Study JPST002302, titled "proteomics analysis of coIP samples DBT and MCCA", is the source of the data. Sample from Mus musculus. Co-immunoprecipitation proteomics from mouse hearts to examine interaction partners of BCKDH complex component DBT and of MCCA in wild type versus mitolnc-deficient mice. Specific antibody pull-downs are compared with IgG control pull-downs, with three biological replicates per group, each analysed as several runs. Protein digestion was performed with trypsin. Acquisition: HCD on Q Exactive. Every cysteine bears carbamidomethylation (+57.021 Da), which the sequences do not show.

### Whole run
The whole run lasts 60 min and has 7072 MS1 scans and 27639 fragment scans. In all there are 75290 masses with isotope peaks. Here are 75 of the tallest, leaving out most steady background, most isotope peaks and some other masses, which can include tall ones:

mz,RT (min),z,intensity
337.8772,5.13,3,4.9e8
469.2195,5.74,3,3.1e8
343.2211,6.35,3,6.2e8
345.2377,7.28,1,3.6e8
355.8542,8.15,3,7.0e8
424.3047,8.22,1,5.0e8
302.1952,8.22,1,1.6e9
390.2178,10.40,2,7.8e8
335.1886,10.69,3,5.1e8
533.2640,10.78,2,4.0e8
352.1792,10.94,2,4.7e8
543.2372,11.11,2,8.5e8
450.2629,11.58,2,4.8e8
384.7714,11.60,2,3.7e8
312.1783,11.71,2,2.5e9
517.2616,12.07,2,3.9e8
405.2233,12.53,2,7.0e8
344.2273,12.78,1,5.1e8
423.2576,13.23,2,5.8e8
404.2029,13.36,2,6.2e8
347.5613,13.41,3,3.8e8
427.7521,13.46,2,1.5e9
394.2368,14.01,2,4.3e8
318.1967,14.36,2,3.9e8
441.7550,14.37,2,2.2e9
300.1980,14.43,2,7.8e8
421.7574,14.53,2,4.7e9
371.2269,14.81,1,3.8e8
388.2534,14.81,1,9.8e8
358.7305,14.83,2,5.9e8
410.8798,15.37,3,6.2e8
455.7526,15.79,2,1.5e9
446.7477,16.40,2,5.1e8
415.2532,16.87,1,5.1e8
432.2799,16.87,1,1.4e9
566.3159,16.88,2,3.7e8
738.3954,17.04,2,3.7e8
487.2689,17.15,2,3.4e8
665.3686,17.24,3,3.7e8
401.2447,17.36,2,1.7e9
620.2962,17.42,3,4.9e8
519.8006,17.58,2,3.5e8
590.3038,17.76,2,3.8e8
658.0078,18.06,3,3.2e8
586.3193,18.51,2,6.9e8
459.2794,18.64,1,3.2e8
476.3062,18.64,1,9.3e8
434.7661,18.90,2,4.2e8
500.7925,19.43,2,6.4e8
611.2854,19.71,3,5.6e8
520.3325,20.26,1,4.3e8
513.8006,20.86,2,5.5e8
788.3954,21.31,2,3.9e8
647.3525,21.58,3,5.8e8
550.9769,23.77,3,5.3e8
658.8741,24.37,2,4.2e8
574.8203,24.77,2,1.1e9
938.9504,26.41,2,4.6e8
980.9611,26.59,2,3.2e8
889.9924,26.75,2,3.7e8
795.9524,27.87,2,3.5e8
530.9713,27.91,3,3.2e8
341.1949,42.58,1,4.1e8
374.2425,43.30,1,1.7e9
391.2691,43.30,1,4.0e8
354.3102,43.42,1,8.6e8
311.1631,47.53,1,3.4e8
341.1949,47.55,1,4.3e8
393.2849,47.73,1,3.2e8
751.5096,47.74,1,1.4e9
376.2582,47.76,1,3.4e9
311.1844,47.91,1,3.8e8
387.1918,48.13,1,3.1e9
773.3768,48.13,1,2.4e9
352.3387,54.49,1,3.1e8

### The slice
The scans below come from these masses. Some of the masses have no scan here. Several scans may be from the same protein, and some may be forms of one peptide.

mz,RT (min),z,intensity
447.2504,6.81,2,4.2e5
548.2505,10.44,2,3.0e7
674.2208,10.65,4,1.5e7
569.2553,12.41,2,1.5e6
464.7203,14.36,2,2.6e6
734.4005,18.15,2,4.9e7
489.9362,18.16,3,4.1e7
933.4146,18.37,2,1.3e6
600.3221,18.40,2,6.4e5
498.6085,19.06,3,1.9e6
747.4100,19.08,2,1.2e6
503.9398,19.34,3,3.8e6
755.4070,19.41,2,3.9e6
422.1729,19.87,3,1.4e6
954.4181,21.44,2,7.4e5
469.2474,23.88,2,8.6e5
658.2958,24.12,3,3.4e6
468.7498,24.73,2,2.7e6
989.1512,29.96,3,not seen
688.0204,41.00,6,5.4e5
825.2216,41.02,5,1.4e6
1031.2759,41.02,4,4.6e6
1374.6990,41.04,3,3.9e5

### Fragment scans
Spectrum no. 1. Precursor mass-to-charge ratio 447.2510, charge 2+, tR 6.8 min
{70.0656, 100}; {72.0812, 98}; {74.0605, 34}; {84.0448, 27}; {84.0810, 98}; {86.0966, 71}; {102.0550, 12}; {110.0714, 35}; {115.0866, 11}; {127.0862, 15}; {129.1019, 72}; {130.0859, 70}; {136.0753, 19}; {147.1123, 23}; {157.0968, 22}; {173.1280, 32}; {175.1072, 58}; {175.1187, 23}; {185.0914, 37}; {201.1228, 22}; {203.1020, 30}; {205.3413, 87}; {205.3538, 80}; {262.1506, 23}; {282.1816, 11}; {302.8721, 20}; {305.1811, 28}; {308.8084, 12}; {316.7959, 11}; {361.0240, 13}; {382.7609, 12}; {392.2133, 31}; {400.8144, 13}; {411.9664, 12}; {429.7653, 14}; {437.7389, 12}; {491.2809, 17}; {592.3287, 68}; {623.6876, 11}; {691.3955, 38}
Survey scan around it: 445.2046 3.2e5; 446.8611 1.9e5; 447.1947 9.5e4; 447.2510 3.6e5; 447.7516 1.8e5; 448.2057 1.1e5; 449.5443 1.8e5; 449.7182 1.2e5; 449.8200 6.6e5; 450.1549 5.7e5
Assigned peaks: V immonium at 72.08, a1 at 74.06, K-NH3 immonium at 84.08, y1-H2O at 129.10, y1-NH3 at 130.09, y1 at 147.11, a2 at 175.11, b2-H2O at 185.09, y2-NH3 at 201.12, b2 at 203.10, y3 at 305.18, y4 at 392.21, y5 at 491.28, y6 at 592.33, y7 at 691.40
Candidates: {"TTVTVSSAK": 0.99}
From: MAb 44B1 heavy chain (HC, A0A0E4B366)

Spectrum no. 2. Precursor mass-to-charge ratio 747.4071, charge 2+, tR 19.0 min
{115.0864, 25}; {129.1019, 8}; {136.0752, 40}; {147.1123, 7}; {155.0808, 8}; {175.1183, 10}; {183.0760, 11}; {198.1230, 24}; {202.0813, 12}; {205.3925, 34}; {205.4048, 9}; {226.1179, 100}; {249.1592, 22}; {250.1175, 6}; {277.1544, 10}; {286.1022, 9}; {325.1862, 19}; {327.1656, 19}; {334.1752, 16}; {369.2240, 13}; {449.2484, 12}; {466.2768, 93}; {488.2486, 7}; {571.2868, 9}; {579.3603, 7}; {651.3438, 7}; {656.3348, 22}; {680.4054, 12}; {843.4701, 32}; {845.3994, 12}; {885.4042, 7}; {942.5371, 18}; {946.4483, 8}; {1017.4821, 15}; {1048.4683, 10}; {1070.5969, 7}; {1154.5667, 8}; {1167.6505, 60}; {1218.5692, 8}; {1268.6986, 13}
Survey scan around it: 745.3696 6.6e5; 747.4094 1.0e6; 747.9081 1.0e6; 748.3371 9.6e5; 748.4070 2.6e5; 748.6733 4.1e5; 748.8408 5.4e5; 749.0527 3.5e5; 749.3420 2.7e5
Assigned peaks: Y immonium at 136.08, y1 at 175.12, a2 at 198.12, b2 at 226.12, int PQV at 325.19, b3 at 327.17, y3 at 369.22, y4-NH3 at 449.25, y4 at 466.28, int PQVY at 488.25, y5 at 579.36, b6 at 651.34, y6 at 680.41, y7 at 843.47, y8 at 942.54, y9 at 1070.60, y10 at 1167.65, y11 at 1268.70
Candidates: {"[Delta:H(2)C(2)]-AQTPQVYTIPPPR": 0.85}
From: Ig gamma-3 chain C region (P03987)

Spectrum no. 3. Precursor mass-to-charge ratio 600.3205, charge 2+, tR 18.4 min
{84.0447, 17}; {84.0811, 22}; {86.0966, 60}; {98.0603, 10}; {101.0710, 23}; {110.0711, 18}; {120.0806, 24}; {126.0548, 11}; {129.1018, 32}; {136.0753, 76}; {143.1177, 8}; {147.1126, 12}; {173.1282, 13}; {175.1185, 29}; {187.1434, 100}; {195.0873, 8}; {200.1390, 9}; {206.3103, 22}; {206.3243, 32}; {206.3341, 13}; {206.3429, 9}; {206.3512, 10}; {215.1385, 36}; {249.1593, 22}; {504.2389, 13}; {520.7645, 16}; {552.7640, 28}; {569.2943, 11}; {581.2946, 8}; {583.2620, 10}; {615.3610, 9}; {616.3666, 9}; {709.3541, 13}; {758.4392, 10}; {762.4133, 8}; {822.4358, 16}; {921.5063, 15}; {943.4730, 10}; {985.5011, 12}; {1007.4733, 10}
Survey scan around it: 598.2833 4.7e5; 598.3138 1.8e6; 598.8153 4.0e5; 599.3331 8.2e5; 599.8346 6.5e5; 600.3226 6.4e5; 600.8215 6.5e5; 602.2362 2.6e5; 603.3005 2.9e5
Assigned peaks: Q-NH3 immonium at 84.04, K-NH3 immonium at 84.08, L/I immonium at 86.10, Q immonium at 101.07, y1-H2O at 129.10, Y immonium at 136.08, y1 at 147.11, a2 at 187.14, b2 at 215.14, y5 at 581.29, y6 at 709.35, y7-CH4SO at 758.44, y7 at 822.44, y8-CH4SO at 921.51, y8 at 985.50
Candidates: {"TLYLQM[Oxidation]SSLK": 0.99}
From: MAb 44B1 heavy chain (HC, A0A0E4B366)

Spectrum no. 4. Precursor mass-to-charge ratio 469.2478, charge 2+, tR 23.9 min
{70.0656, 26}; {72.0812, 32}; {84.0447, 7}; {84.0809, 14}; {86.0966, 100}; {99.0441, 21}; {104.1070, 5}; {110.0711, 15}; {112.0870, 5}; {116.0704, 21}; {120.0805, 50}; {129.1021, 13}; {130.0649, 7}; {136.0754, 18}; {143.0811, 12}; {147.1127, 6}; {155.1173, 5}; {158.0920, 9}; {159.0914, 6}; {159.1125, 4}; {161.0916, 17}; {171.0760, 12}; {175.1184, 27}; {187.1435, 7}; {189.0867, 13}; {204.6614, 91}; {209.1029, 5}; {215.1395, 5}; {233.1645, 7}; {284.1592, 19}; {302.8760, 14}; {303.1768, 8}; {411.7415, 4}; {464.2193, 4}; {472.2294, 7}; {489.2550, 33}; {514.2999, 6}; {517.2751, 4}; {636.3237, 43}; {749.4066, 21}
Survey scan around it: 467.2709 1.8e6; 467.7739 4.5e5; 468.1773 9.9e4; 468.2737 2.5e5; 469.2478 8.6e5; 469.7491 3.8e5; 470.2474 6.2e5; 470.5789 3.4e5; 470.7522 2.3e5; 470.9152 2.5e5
Assigned peaks: L/I immonium at 86.10, R-NH3 immonium at 112.09, F immonium at 120.08, y1-NH3 at 158.09, W immonium at 159.09, a2 at 161.09, b2-H2O at 171.08, y1 at 175.12, int TL-CO at 187.14, b2 at 189.09, int TL at 215.14, b3-H2O at 284.16, y3 at 303.18, y4-NH3 at 472.23, y4 at 489.26, y5 at 636.32, y6 at 749.41
Candidates: {"STLFWGAR": 0.99}
From: Gasdermin-A (Gsdma, Q9EST1) (or a close relative)

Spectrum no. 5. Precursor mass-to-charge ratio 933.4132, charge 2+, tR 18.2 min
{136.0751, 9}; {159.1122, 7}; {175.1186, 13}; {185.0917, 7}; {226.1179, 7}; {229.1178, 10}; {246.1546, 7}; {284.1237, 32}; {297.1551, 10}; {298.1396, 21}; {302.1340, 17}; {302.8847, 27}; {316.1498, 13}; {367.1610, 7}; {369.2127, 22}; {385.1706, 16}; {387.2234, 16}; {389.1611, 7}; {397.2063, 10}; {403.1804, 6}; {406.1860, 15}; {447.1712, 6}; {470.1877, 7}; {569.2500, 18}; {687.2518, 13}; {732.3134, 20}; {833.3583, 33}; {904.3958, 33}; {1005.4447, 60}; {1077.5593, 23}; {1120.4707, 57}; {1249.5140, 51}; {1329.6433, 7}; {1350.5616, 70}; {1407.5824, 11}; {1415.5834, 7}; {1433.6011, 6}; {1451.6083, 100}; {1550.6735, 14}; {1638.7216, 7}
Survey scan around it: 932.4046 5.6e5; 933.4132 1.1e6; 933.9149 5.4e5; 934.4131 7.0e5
Assigned peaks: Y immonium at 136.08, y1 at 175.12, b2 at 229.12, y2 at 246.15, int DSV-H2O at 284.12, b3-H2O at 298.14, int DSV at 302.13, b3 at 316.15, y3-NH3 at 389.16, b4-H2O at 397.21, int DSVT at 403.18, y3 at 406.19, int TTED at 447.17, y4 at 569.25, y5 at 732.31, y6 at 833.36, y7 at 904.40, y8 at 1005.44, y9 at 1120.47, y10 at 1249.51, y11 at 1350.56, y12-H2O at 1433.60, y12 at 1451.61, y13 at 1550.67
Candidates: {"LDSVTTEDTATYYCAR": 0.99}
From: Igh protein (Igh, Q5U413) (or a close relative)

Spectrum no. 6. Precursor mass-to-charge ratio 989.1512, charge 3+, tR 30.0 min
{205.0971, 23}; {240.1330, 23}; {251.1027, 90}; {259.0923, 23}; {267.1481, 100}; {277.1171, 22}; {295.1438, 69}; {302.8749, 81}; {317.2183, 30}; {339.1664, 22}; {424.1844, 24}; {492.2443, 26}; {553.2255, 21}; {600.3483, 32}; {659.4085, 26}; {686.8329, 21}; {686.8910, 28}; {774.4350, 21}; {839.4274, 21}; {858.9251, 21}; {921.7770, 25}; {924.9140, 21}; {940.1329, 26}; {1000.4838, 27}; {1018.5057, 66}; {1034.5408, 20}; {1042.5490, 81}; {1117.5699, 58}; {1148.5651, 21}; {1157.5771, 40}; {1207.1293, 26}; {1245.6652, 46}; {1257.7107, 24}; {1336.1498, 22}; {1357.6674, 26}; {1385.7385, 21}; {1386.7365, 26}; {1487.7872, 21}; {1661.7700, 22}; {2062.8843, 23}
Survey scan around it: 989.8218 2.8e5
Assigned peaks: int EE at 259.09, a2 at 267.15, int FE at 277.12, b2 at 295.14, y3 at 317.22, b3 at 424.18, b4 at 553.23, y6 at 659.41, y7 at 774.44, y9-H2O at 1000.48, y9 at 1018.51, y19++ at 1042.55, y10 at 1117.57, y21-H2O++ at 1148.57, y21++ at 1157.58, y11 at 1245.67, y24++ at 1336.15, y12-NH3 at 1357.67, y13 at 1487.79
Candidates: {"FFEEVN[Deamidated]DPAKNDALEKVEDDTLQGLK": 0.85}
From: Very long-chain specific acyl-CoA dehydrogenase, mitochondrial (Acadvl, P50544)

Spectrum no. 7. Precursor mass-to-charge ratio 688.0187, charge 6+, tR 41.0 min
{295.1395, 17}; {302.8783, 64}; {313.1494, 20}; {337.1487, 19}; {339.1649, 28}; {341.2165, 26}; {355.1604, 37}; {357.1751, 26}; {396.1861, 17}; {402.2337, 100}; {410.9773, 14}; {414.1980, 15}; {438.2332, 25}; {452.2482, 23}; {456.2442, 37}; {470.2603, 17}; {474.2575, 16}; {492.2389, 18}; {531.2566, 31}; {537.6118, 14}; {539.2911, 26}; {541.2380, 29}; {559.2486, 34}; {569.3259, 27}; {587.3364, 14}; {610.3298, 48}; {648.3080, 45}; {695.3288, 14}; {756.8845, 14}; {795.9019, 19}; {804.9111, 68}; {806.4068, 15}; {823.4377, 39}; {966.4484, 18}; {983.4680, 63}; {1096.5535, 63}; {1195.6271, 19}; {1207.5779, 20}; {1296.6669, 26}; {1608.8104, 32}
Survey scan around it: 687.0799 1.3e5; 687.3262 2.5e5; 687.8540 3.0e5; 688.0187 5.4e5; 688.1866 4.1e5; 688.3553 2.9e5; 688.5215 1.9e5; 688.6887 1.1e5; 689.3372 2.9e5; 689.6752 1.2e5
Assigned peaks: int PSQ-H2O at 295.14, int PSQ at 313.15, int VLQ at 341.22, b4-H2O at 357.18, y4 at 402.23, int PSQT at 414.20, b5-H2O at 456.24, b5 at 474.26, y9++ at 492.24, y5 at 539.29, int PSSTW at 559.25, b6-H2O at 569.33, b6 at 587.34, y6 at 610.33, y15-H2O++ at 795.90, y15++ at 804.91, y8-NH3 at 806.41, y8 at 823.44, y9-NH3 at 966.45, y9 at 983.47, y10 at 1096.55, y11 at 1195.63, y12 at 1296.67, y15 at 1608.81
Candidates: {"TVSSVLQSGFYSLSSLVTVPSSTWPSQTVICNVAHPASK picked at isotope +1": 0.85, "TVSSVLQ[Deamidated]SGFYSLSSLVTVPSSTWPSQTVICNVAHPASK": 0.05}
The 1 Da shift has two readings: isotope or deamidation.
From: Ig gamma-3 chain C region (P03987)

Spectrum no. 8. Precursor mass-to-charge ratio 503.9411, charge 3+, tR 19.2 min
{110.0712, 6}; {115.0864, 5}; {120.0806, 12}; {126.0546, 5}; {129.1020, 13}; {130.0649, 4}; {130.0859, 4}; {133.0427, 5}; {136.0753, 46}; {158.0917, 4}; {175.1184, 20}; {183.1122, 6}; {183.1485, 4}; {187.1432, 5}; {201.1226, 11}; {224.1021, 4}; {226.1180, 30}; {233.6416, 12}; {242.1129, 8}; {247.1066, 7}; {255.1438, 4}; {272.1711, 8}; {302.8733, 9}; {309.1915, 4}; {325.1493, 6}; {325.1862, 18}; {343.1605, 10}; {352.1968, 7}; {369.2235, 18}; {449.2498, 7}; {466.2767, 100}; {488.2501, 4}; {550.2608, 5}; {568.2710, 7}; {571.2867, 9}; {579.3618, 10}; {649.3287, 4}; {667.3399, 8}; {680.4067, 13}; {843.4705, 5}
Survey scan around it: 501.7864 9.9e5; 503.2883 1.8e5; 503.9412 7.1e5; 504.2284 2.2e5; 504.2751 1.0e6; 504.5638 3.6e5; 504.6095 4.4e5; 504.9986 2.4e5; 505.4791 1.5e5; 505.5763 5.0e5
Compared with scan 2, the neutral mass is about 16.00 Da heavier. The peaks in common include scan 2's y1, y3, y4, y5, y6 and y7. Shifted by that mass: that scan's b2 to 242.11, b3 to 343.16, b6 to 667.34.
Assigned peaks: Y immonium at 136.08, y1-NH3 at 158.09, y1 at 175.12, b2-H2O at 224.10, int PQ at 226.12, y4++ at 233.64, b2 at 242.11, y2-NH3 at 255.14, y2 at 272.17, b3-H2O at 325.15, int PQV at 325.19, b3 at 343.16, y3-NH3 at 352.20, y3 at 369.22, y4-NH3 at 449.25, y4 at 466.28, int PQVY at 488.25, b5-H2O at 550.26, b5 at 568.27, y5 at 579.36, b6-H2O at 649.33, b6 at 667.34, y6 at 680.41, y7 at 843.47
Candidates: {"[Acetyl]-AQTPQVYTIPPPR": 0.85}
From: Ig gamma-3 chain C region (P03987)

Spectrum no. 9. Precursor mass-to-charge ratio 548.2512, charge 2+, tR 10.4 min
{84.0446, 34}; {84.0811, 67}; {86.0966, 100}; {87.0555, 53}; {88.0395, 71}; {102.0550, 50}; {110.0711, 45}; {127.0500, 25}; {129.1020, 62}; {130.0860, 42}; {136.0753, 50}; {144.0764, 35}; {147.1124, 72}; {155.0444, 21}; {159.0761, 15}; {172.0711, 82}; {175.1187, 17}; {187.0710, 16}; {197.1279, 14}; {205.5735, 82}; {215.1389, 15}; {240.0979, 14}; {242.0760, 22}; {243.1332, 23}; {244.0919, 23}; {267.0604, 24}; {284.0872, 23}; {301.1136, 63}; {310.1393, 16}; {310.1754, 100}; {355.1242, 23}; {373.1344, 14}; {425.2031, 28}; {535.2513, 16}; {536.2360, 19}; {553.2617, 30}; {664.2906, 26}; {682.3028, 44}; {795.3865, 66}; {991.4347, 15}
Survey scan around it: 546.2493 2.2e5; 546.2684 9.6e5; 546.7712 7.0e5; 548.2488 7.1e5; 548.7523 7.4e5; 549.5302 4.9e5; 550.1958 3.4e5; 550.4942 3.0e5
Assigned peaks: E-H2O immonium at 84.04, K-NH3 immonium at 84.08, L/I immonium at 86.10, a1 at 87.06, D immonium at 88.04, E immonium at 102.06, y1-H2O at 129.10, y1-NH3 at 130.09, Y immonium at 136.08, a2 at 144.08, y1 at 147.11, b2-NH3 at 155.04, int GE-CO at 159.08, b2 at 172.07, int GE at 187.07, int EL-CO at 215.14, int EL at 243.13, int QD at 244.09, b3-NH3 at 284.09, b3 at 301.11, y2 at 310.18, int EQD-H2O at 355.12, int EQD at 373.13, y3 at 425.20, y4-H2O at 535.25, y4-NH3 at 536.24, y4 at 553.26, y5-H2O at 664.29, y5 at 682.30, y6 at 795.39
Candidates: {"NGELEQDYK": 0.99}
From: Ig gamma-3 chain C region (P03987)

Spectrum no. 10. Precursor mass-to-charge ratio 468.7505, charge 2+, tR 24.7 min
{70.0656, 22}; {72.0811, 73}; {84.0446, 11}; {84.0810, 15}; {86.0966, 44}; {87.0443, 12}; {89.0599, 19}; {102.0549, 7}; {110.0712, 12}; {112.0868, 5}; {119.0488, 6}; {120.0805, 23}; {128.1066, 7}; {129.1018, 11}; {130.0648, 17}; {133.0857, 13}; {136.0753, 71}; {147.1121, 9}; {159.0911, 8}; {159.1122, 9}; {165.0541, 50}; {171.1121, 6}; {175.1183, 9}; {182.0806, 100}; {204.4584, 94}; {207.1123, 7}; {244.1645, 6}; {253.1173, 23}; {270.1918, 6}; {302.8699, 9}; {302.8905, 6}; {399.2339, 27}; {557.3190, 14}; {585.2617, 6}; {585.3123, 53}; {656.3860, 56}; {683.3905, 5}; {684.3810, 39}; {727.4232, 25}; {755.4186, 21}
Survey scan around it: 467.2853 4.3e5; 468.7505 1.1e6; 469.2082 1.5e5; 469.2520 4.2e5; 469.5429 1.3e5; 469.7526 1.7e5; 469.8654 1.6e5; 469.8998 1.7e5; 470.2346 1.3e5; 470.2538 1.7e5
Assigned peaks: V immonium at 72.08, E-H2O immonium at 84.04, L/I immonium at 86.10, E immonium at 102.05, R-NH3 immonium at 112.09, Y immonium at 136.08, W immonium at 159.09, int VA at 171.11, y1 at 182.08, y2 at 253.12, b2 at 270.19, b3 at 399.23, a4 at 557.32, b4 at 585.31, a5 at 656.39, b5 at 684.38, a6 at 727.42, b6 at 755.42
Candidates: {"RLEWVAY": 0.98}
From: MAb 44B1 heavy chain (HC, A0A0E4B366)

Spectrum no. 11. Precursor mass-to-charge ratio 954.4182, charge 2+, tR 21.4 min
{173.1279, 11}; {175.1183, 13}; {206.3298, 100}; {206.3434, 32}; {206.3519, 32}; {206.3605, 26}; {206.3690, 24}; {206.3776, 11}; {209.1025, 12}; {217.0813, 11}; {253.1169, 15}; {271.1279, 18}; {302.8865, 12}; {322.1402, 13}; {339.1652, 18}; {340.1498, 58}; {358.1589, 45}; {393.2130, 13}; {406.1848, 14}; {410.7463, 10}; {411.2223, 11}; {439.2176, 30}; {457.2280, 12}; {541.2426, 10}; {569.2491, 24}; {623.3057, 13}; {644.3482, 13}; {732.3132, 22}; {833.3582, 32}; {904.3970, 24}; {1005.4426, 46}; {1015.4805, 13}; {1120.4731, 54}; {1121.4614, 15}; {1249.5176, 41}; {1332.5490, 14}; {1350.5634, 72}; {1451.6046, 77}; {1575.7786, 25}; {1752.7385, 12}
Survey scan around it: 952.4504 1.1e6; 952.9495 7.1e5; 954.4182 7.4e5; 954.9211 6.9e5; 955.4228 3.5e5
Compared with scan 5, the neutral mass is about 42.01 Da heavier. The peaks in common include that scan's y5, y6, y7, y8, y9, y10, y11 and y12. Shifted by that mass: scan 5's b2 to 271.13, b3 to 358.16.
Assigned peaks: y1 at 175.12, int DT at 217.08, b2-H2O at 253.12, b2 at 271.13, b3-H2O at 340.15, b3 at 358.16, y3 at 406.18, b4-H2O at 439.22, b4 at 457.23, y4 at 569.25, y5 at 732.31, y6 at 833.36, y7 at 904.40, y8 at 1005.44, y9 at 1120.47, y10 at 1249.52, y11-H2O at 1332.55, y11 at 1350.56, y12 at 1451.60, y15 at 1752.74
Candidates: {"[Acetyl]-LDSVTTEDTATYYCAR": 0.85}
From: Igh protein (Igh, Q5U413) (or a close relative)

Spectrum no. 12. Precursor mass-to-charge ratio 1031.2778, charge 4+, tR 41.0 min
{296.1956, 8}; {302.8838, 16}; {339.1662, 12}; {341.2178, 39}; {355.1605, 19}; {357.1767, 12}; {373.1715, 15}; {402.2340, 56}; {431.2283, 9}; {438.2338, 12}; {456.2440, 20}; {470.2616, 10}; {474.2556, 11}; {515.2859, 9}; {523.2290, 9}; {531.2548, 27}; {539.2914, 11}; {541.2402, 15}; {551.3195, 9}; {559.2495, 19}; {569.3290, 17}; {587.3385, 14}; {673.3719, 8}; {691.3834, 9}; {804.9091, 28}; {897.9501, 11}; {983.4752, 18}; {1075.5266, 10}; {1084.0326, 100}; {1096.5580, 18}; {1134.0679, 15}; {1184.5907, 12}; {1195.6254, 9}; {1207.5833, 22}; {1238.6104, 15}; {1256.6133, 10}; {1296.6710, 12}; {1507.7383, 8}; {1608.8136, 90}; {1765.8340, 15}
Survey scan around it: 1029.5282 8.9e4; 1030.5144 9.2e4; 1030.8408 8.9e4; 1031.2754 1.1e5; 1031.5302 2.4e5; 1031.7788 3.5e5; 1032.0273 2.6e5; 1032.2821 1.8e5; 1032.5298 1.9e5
Assigned peaks: int VLQ at 341.22, b4-H2O at 357.18, int PSST at 373.17, y4 at 402.23, b5-H2O at 456.24, b5 at 474.26, y5 at 539.29, int PSSTW at 559.25, b6-H2O at 569.33, b6 at 587.34, y7-H2O at 691.38, y15++ at 804.91, y16++ at 897.95, y9 at 983.48, y20-NH3++ at 1075.53, y20++ at 1084.03, y10 at 1096.56, y11 at 1195.63, b12-H2O at 1238.61, b12 at 1256.61, y12 at 1296.67, y15 at 1608.81
Candidates: {"TVSSVLQSGFYSLSSLVTVPSSTWPSQTVICNVAHPASK": 0.90}
From: Ig gamma-3 chain C region (P03987)

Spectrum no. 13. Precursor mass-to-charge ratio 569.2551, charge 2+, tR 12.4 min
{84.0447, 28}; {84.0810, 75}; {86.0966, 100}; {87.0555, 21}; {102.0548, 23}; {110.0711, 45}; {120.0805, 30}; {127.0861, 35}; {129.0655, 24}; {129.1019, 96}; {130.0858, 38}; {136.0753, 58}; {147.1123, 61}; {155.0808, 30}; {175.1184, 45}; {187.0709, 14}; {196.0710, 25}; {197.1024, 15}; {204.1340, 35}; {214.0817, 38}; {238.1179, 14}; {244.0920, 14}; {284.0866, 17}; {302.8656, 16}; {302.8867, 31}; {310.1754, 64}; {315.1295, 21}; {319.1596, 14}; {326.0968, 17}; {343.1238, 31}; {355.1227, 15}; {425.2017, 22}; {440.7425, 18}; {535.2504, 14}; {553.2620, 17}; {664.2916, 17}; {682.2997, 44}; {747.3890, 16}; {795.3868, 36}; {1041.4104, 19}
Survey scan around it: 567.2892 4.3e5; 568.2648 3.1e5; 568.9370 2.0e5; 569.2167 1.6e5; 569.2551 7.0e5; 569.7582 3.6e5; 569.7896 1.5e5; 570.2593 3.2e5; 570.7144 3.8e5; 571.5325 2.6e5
Relative to scan 9, this peptide measures about 42.01 Da heavier. Shared peaks include that scan's y1, y2, y3, y4, y5 and y6. Shifted by that mass: that scan's b2 to 214.08, b3 to 343.12.
Assigned peaks: E-H2O immonium at 84.04, K-NH3 immonium at 84.08, L/I immonium at 86.10, N immonium at 87.06, E immonium at 102.05, a1 at 129.07, y1-H2O at 129.10, y1-NH3 at 130.09, Y immonium at 136.08, y1 at 147.11, int GE at 187.07, b2-H2O at 196.07, b2 at 214.08, int QD at 244.09, y2 at 310.18, a3 at 315.13, b3-NH3 at 326.10, b3 at 343.12, y3 at 425.20, y4-H2O at 535.25, y4 at 553.26, y5-H2O at 664.29, y5 at 682.30, y6 at 795.39
Candidates: {"[Acetyl]-NGELEQDYK": 0.80}
From: Ig gamma-3 chain C region (P03987), if the peptide is right

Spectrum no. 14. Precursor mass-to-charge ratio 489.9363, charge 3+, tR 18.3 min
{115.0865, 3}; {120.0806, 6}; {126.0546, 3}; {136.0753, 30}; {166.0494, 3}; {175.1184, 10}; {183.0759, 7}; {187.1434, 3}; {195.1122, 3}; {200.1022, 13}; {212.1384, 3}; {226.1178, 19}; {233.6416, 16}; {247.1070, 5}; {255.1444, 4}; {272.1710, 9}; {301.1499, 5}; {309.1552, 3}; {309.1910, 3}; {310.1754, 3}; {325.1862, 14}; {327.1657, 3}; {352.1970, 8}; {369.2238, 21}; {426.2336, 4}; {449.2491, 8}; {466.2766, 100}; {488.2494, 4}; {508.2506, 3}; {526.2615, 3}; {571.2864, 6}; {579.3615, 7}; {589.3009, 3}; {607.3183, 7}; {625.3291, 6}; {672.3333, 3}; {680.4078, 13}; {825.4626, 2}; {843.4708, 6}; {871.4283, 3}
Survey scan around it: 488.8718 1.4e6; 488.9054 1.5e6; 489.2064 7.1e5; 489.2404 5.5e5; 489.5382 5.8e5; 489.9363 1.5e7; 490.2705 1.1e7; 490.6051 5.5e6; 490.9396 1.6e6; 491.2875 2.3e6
Against scan 2, the neutral mass is about 26.01 Da lighter. Shared peaks include scan 2's y1, y3, y4, y5, y6 and y7. Shifted by that mass: scan 2's b2 to 200.10, b3 to 301.15, b6 to 625.33.
Assigned peaks: Y immonium at 136.08, y1 at 175.12, b2-NH3 at 183.08, int PP at 195.11, b2 at 200.10, int PQ at 226.12, y4++ at 233.64, y2-NH3 at 255.14, y2 at 272.17, b3 at 301.15, int QTP-H2O at 309.16, int PQV at 325.19, int QTP at 327.17, y3-NH3 at 352.20, y3 at 369.22, int TPQV at 426.23, y4-NH3 at 449.25, y4 at 466.28, int PQVY at 488.25, b5-H2O at 508.25, b5 at 526.26, y5 at 579.36, int PQVYT at 589.30, b6-H2O at 607.32, b6 at 625.33, y6 at 680.41, y7-H2O at 825.46, y7 at 843.47, b8-H2O at 871.43
Candidates: {"AQTPQVYTIPPPR": 0.99}
From: Ig gamma-3 chain C region (P03987)

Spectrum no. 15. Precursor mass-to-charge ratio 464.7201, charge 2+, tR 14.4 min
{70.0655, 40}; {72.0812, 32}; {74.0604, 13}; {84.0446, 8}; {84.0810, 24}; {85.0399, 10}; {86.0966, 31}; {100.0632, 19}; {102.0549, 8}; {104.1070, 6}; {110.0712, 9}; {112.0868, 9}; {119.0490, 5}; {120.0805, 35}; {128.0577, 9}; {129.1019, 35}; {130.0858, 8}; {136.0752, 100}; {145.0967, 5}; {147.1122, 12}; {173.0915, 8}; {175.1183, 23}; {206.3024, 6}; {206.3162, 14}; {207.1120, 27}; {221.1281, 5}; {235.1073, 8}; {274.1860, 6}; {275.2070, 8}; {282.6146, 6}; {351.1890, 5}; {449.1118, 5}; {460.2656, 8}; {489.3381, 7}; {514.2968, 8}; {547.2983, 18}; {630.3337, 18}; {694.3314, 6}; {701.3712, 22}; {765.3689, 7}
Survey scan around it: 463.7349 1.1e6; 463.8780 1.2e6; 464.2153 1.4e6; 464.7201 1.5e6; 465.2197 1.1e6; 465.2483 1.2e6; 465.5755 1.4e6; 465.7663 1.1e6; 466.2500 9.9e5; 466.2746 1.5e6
Assigned peaks: V immonium at 72.08, R-NH3 immonium at 112.09, Y immonium at 136.08, y1 at 175.12, a2 at 207.11, b2 at 235.11, y2 at 274.19, y3 at 460.27, y4 at 547.30, y5-CH4SO at 630.33, y5 at 694.33, y6-CH4SO at 701.37, y6 at 765.37
Candidates: {"YAM[Oxidation]SWVR": 0.99}
From: MAb 44B1 heavy chain (HC, A0A0E4B366)

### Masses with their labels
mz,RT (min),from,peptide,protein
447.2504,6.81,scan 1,TTVTVSSAK,MAb 44B1 heavy chain (A0A0E4B366)
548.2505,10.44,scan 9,NGELEQDYK,Ig gamma-3 chain C region (P03987)
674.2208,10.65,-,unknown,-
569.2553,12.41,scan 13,[Acetyl]-NGELEQDYK (uncertain),"Ig gamma-3 chain C region (P03987), if the peptide is right"
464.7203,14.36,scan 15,YAM[Oxidation]SWVR,MAb 44B1 heavy chain (A0A0E4B366)
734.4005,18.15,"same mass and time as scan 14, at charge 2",AQTPQVYTIPPPR,Ig gamma-3 chain C region (P03987)
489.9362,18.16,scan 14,AQTPQVYTIPPPR,Ig gamma-3 chain C region (P03987)
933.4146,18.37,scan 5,LDSVTTEDTATYYCAR,Igh (or a close relative)
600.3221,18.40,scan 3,TLYLQM[Oxidation]SSLK,MAb 44B1 heavy chain (A0A0E4B366)
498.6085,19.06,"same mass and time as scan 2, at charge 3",[Delta:H(2)C(2)]-AQTPQVYTIPPPR,Ig gamma-3 chain C region (P03987)
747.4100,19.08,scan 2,[Delta:H(2)C(2)]-AQTPQVYTIPPPR,Ig gamma-3 chain C region (P03987)
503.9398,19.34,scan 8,[Acetyl]-AQTPQVYTIPPPR,Ig gamma-3 chain C region (P03987)
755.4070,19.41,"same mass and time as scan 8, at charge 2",[Acetyl]-AQTPQVYTIPPPR,Ig gamma-3 chain C region (P03987)
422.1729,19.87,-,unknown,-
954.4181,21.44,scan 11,[Acetyl]-LDSVTTEDTATYYCAR,Igh (or a close relative)
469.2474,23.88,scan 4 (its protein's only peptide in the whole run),STLFWGAR,Gsdma (or a close relative) (rests on one peptide)
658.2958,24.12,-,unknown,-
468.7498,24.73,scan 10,RLEWVAY,MAb 44B1 heavy chain (A0A0E4B366)
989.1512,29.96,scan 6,FFEEVN[Deamidated]DPAKNDALEKVEDDTLQGLK,Acadvl
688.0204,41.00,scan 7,TVSSVLQSGFYSLSSLVTVPSSTWPSQTVICNVAHPASK picked at isotope +1,Ig gamma-3 chain C region (P03987)
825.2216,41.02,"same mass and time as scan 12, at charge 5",TVSSVLQSGFYSLSSLVTVPSSTWPSQTVICNVAHPASK,Ig gamma-3 chain C region (P03987)
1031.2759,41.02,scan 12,TVSSVLQSGFYSLSSLVTVPSSTWPSQTVICNVAHPASK,Ig gamma-3 chain C region (P03987)
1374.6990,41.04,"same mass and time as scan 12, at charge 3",TVSSVLQSGFYSLSSLVTVPSSTWPSQTVICNVAHPASK,Ig gamma-3 chain C region (P03987)

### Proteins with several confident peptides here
- Scans 1, 3, 10 and 15: 4 peptides of MAb 44B1 heavy chain (HC, A0A0E4B366). These scans cover residues 51-57, 63-69, 97-106 and 131-139 of its 472 residues.
- Scans 2, 7, 8, 9, 12 and 14: 3 peptides of Ig gamma-3 chain C region (P03987). These scans cover residues 51-89, 225-237 and 266-274 of its 398 residues. Scan 13 may belong here too.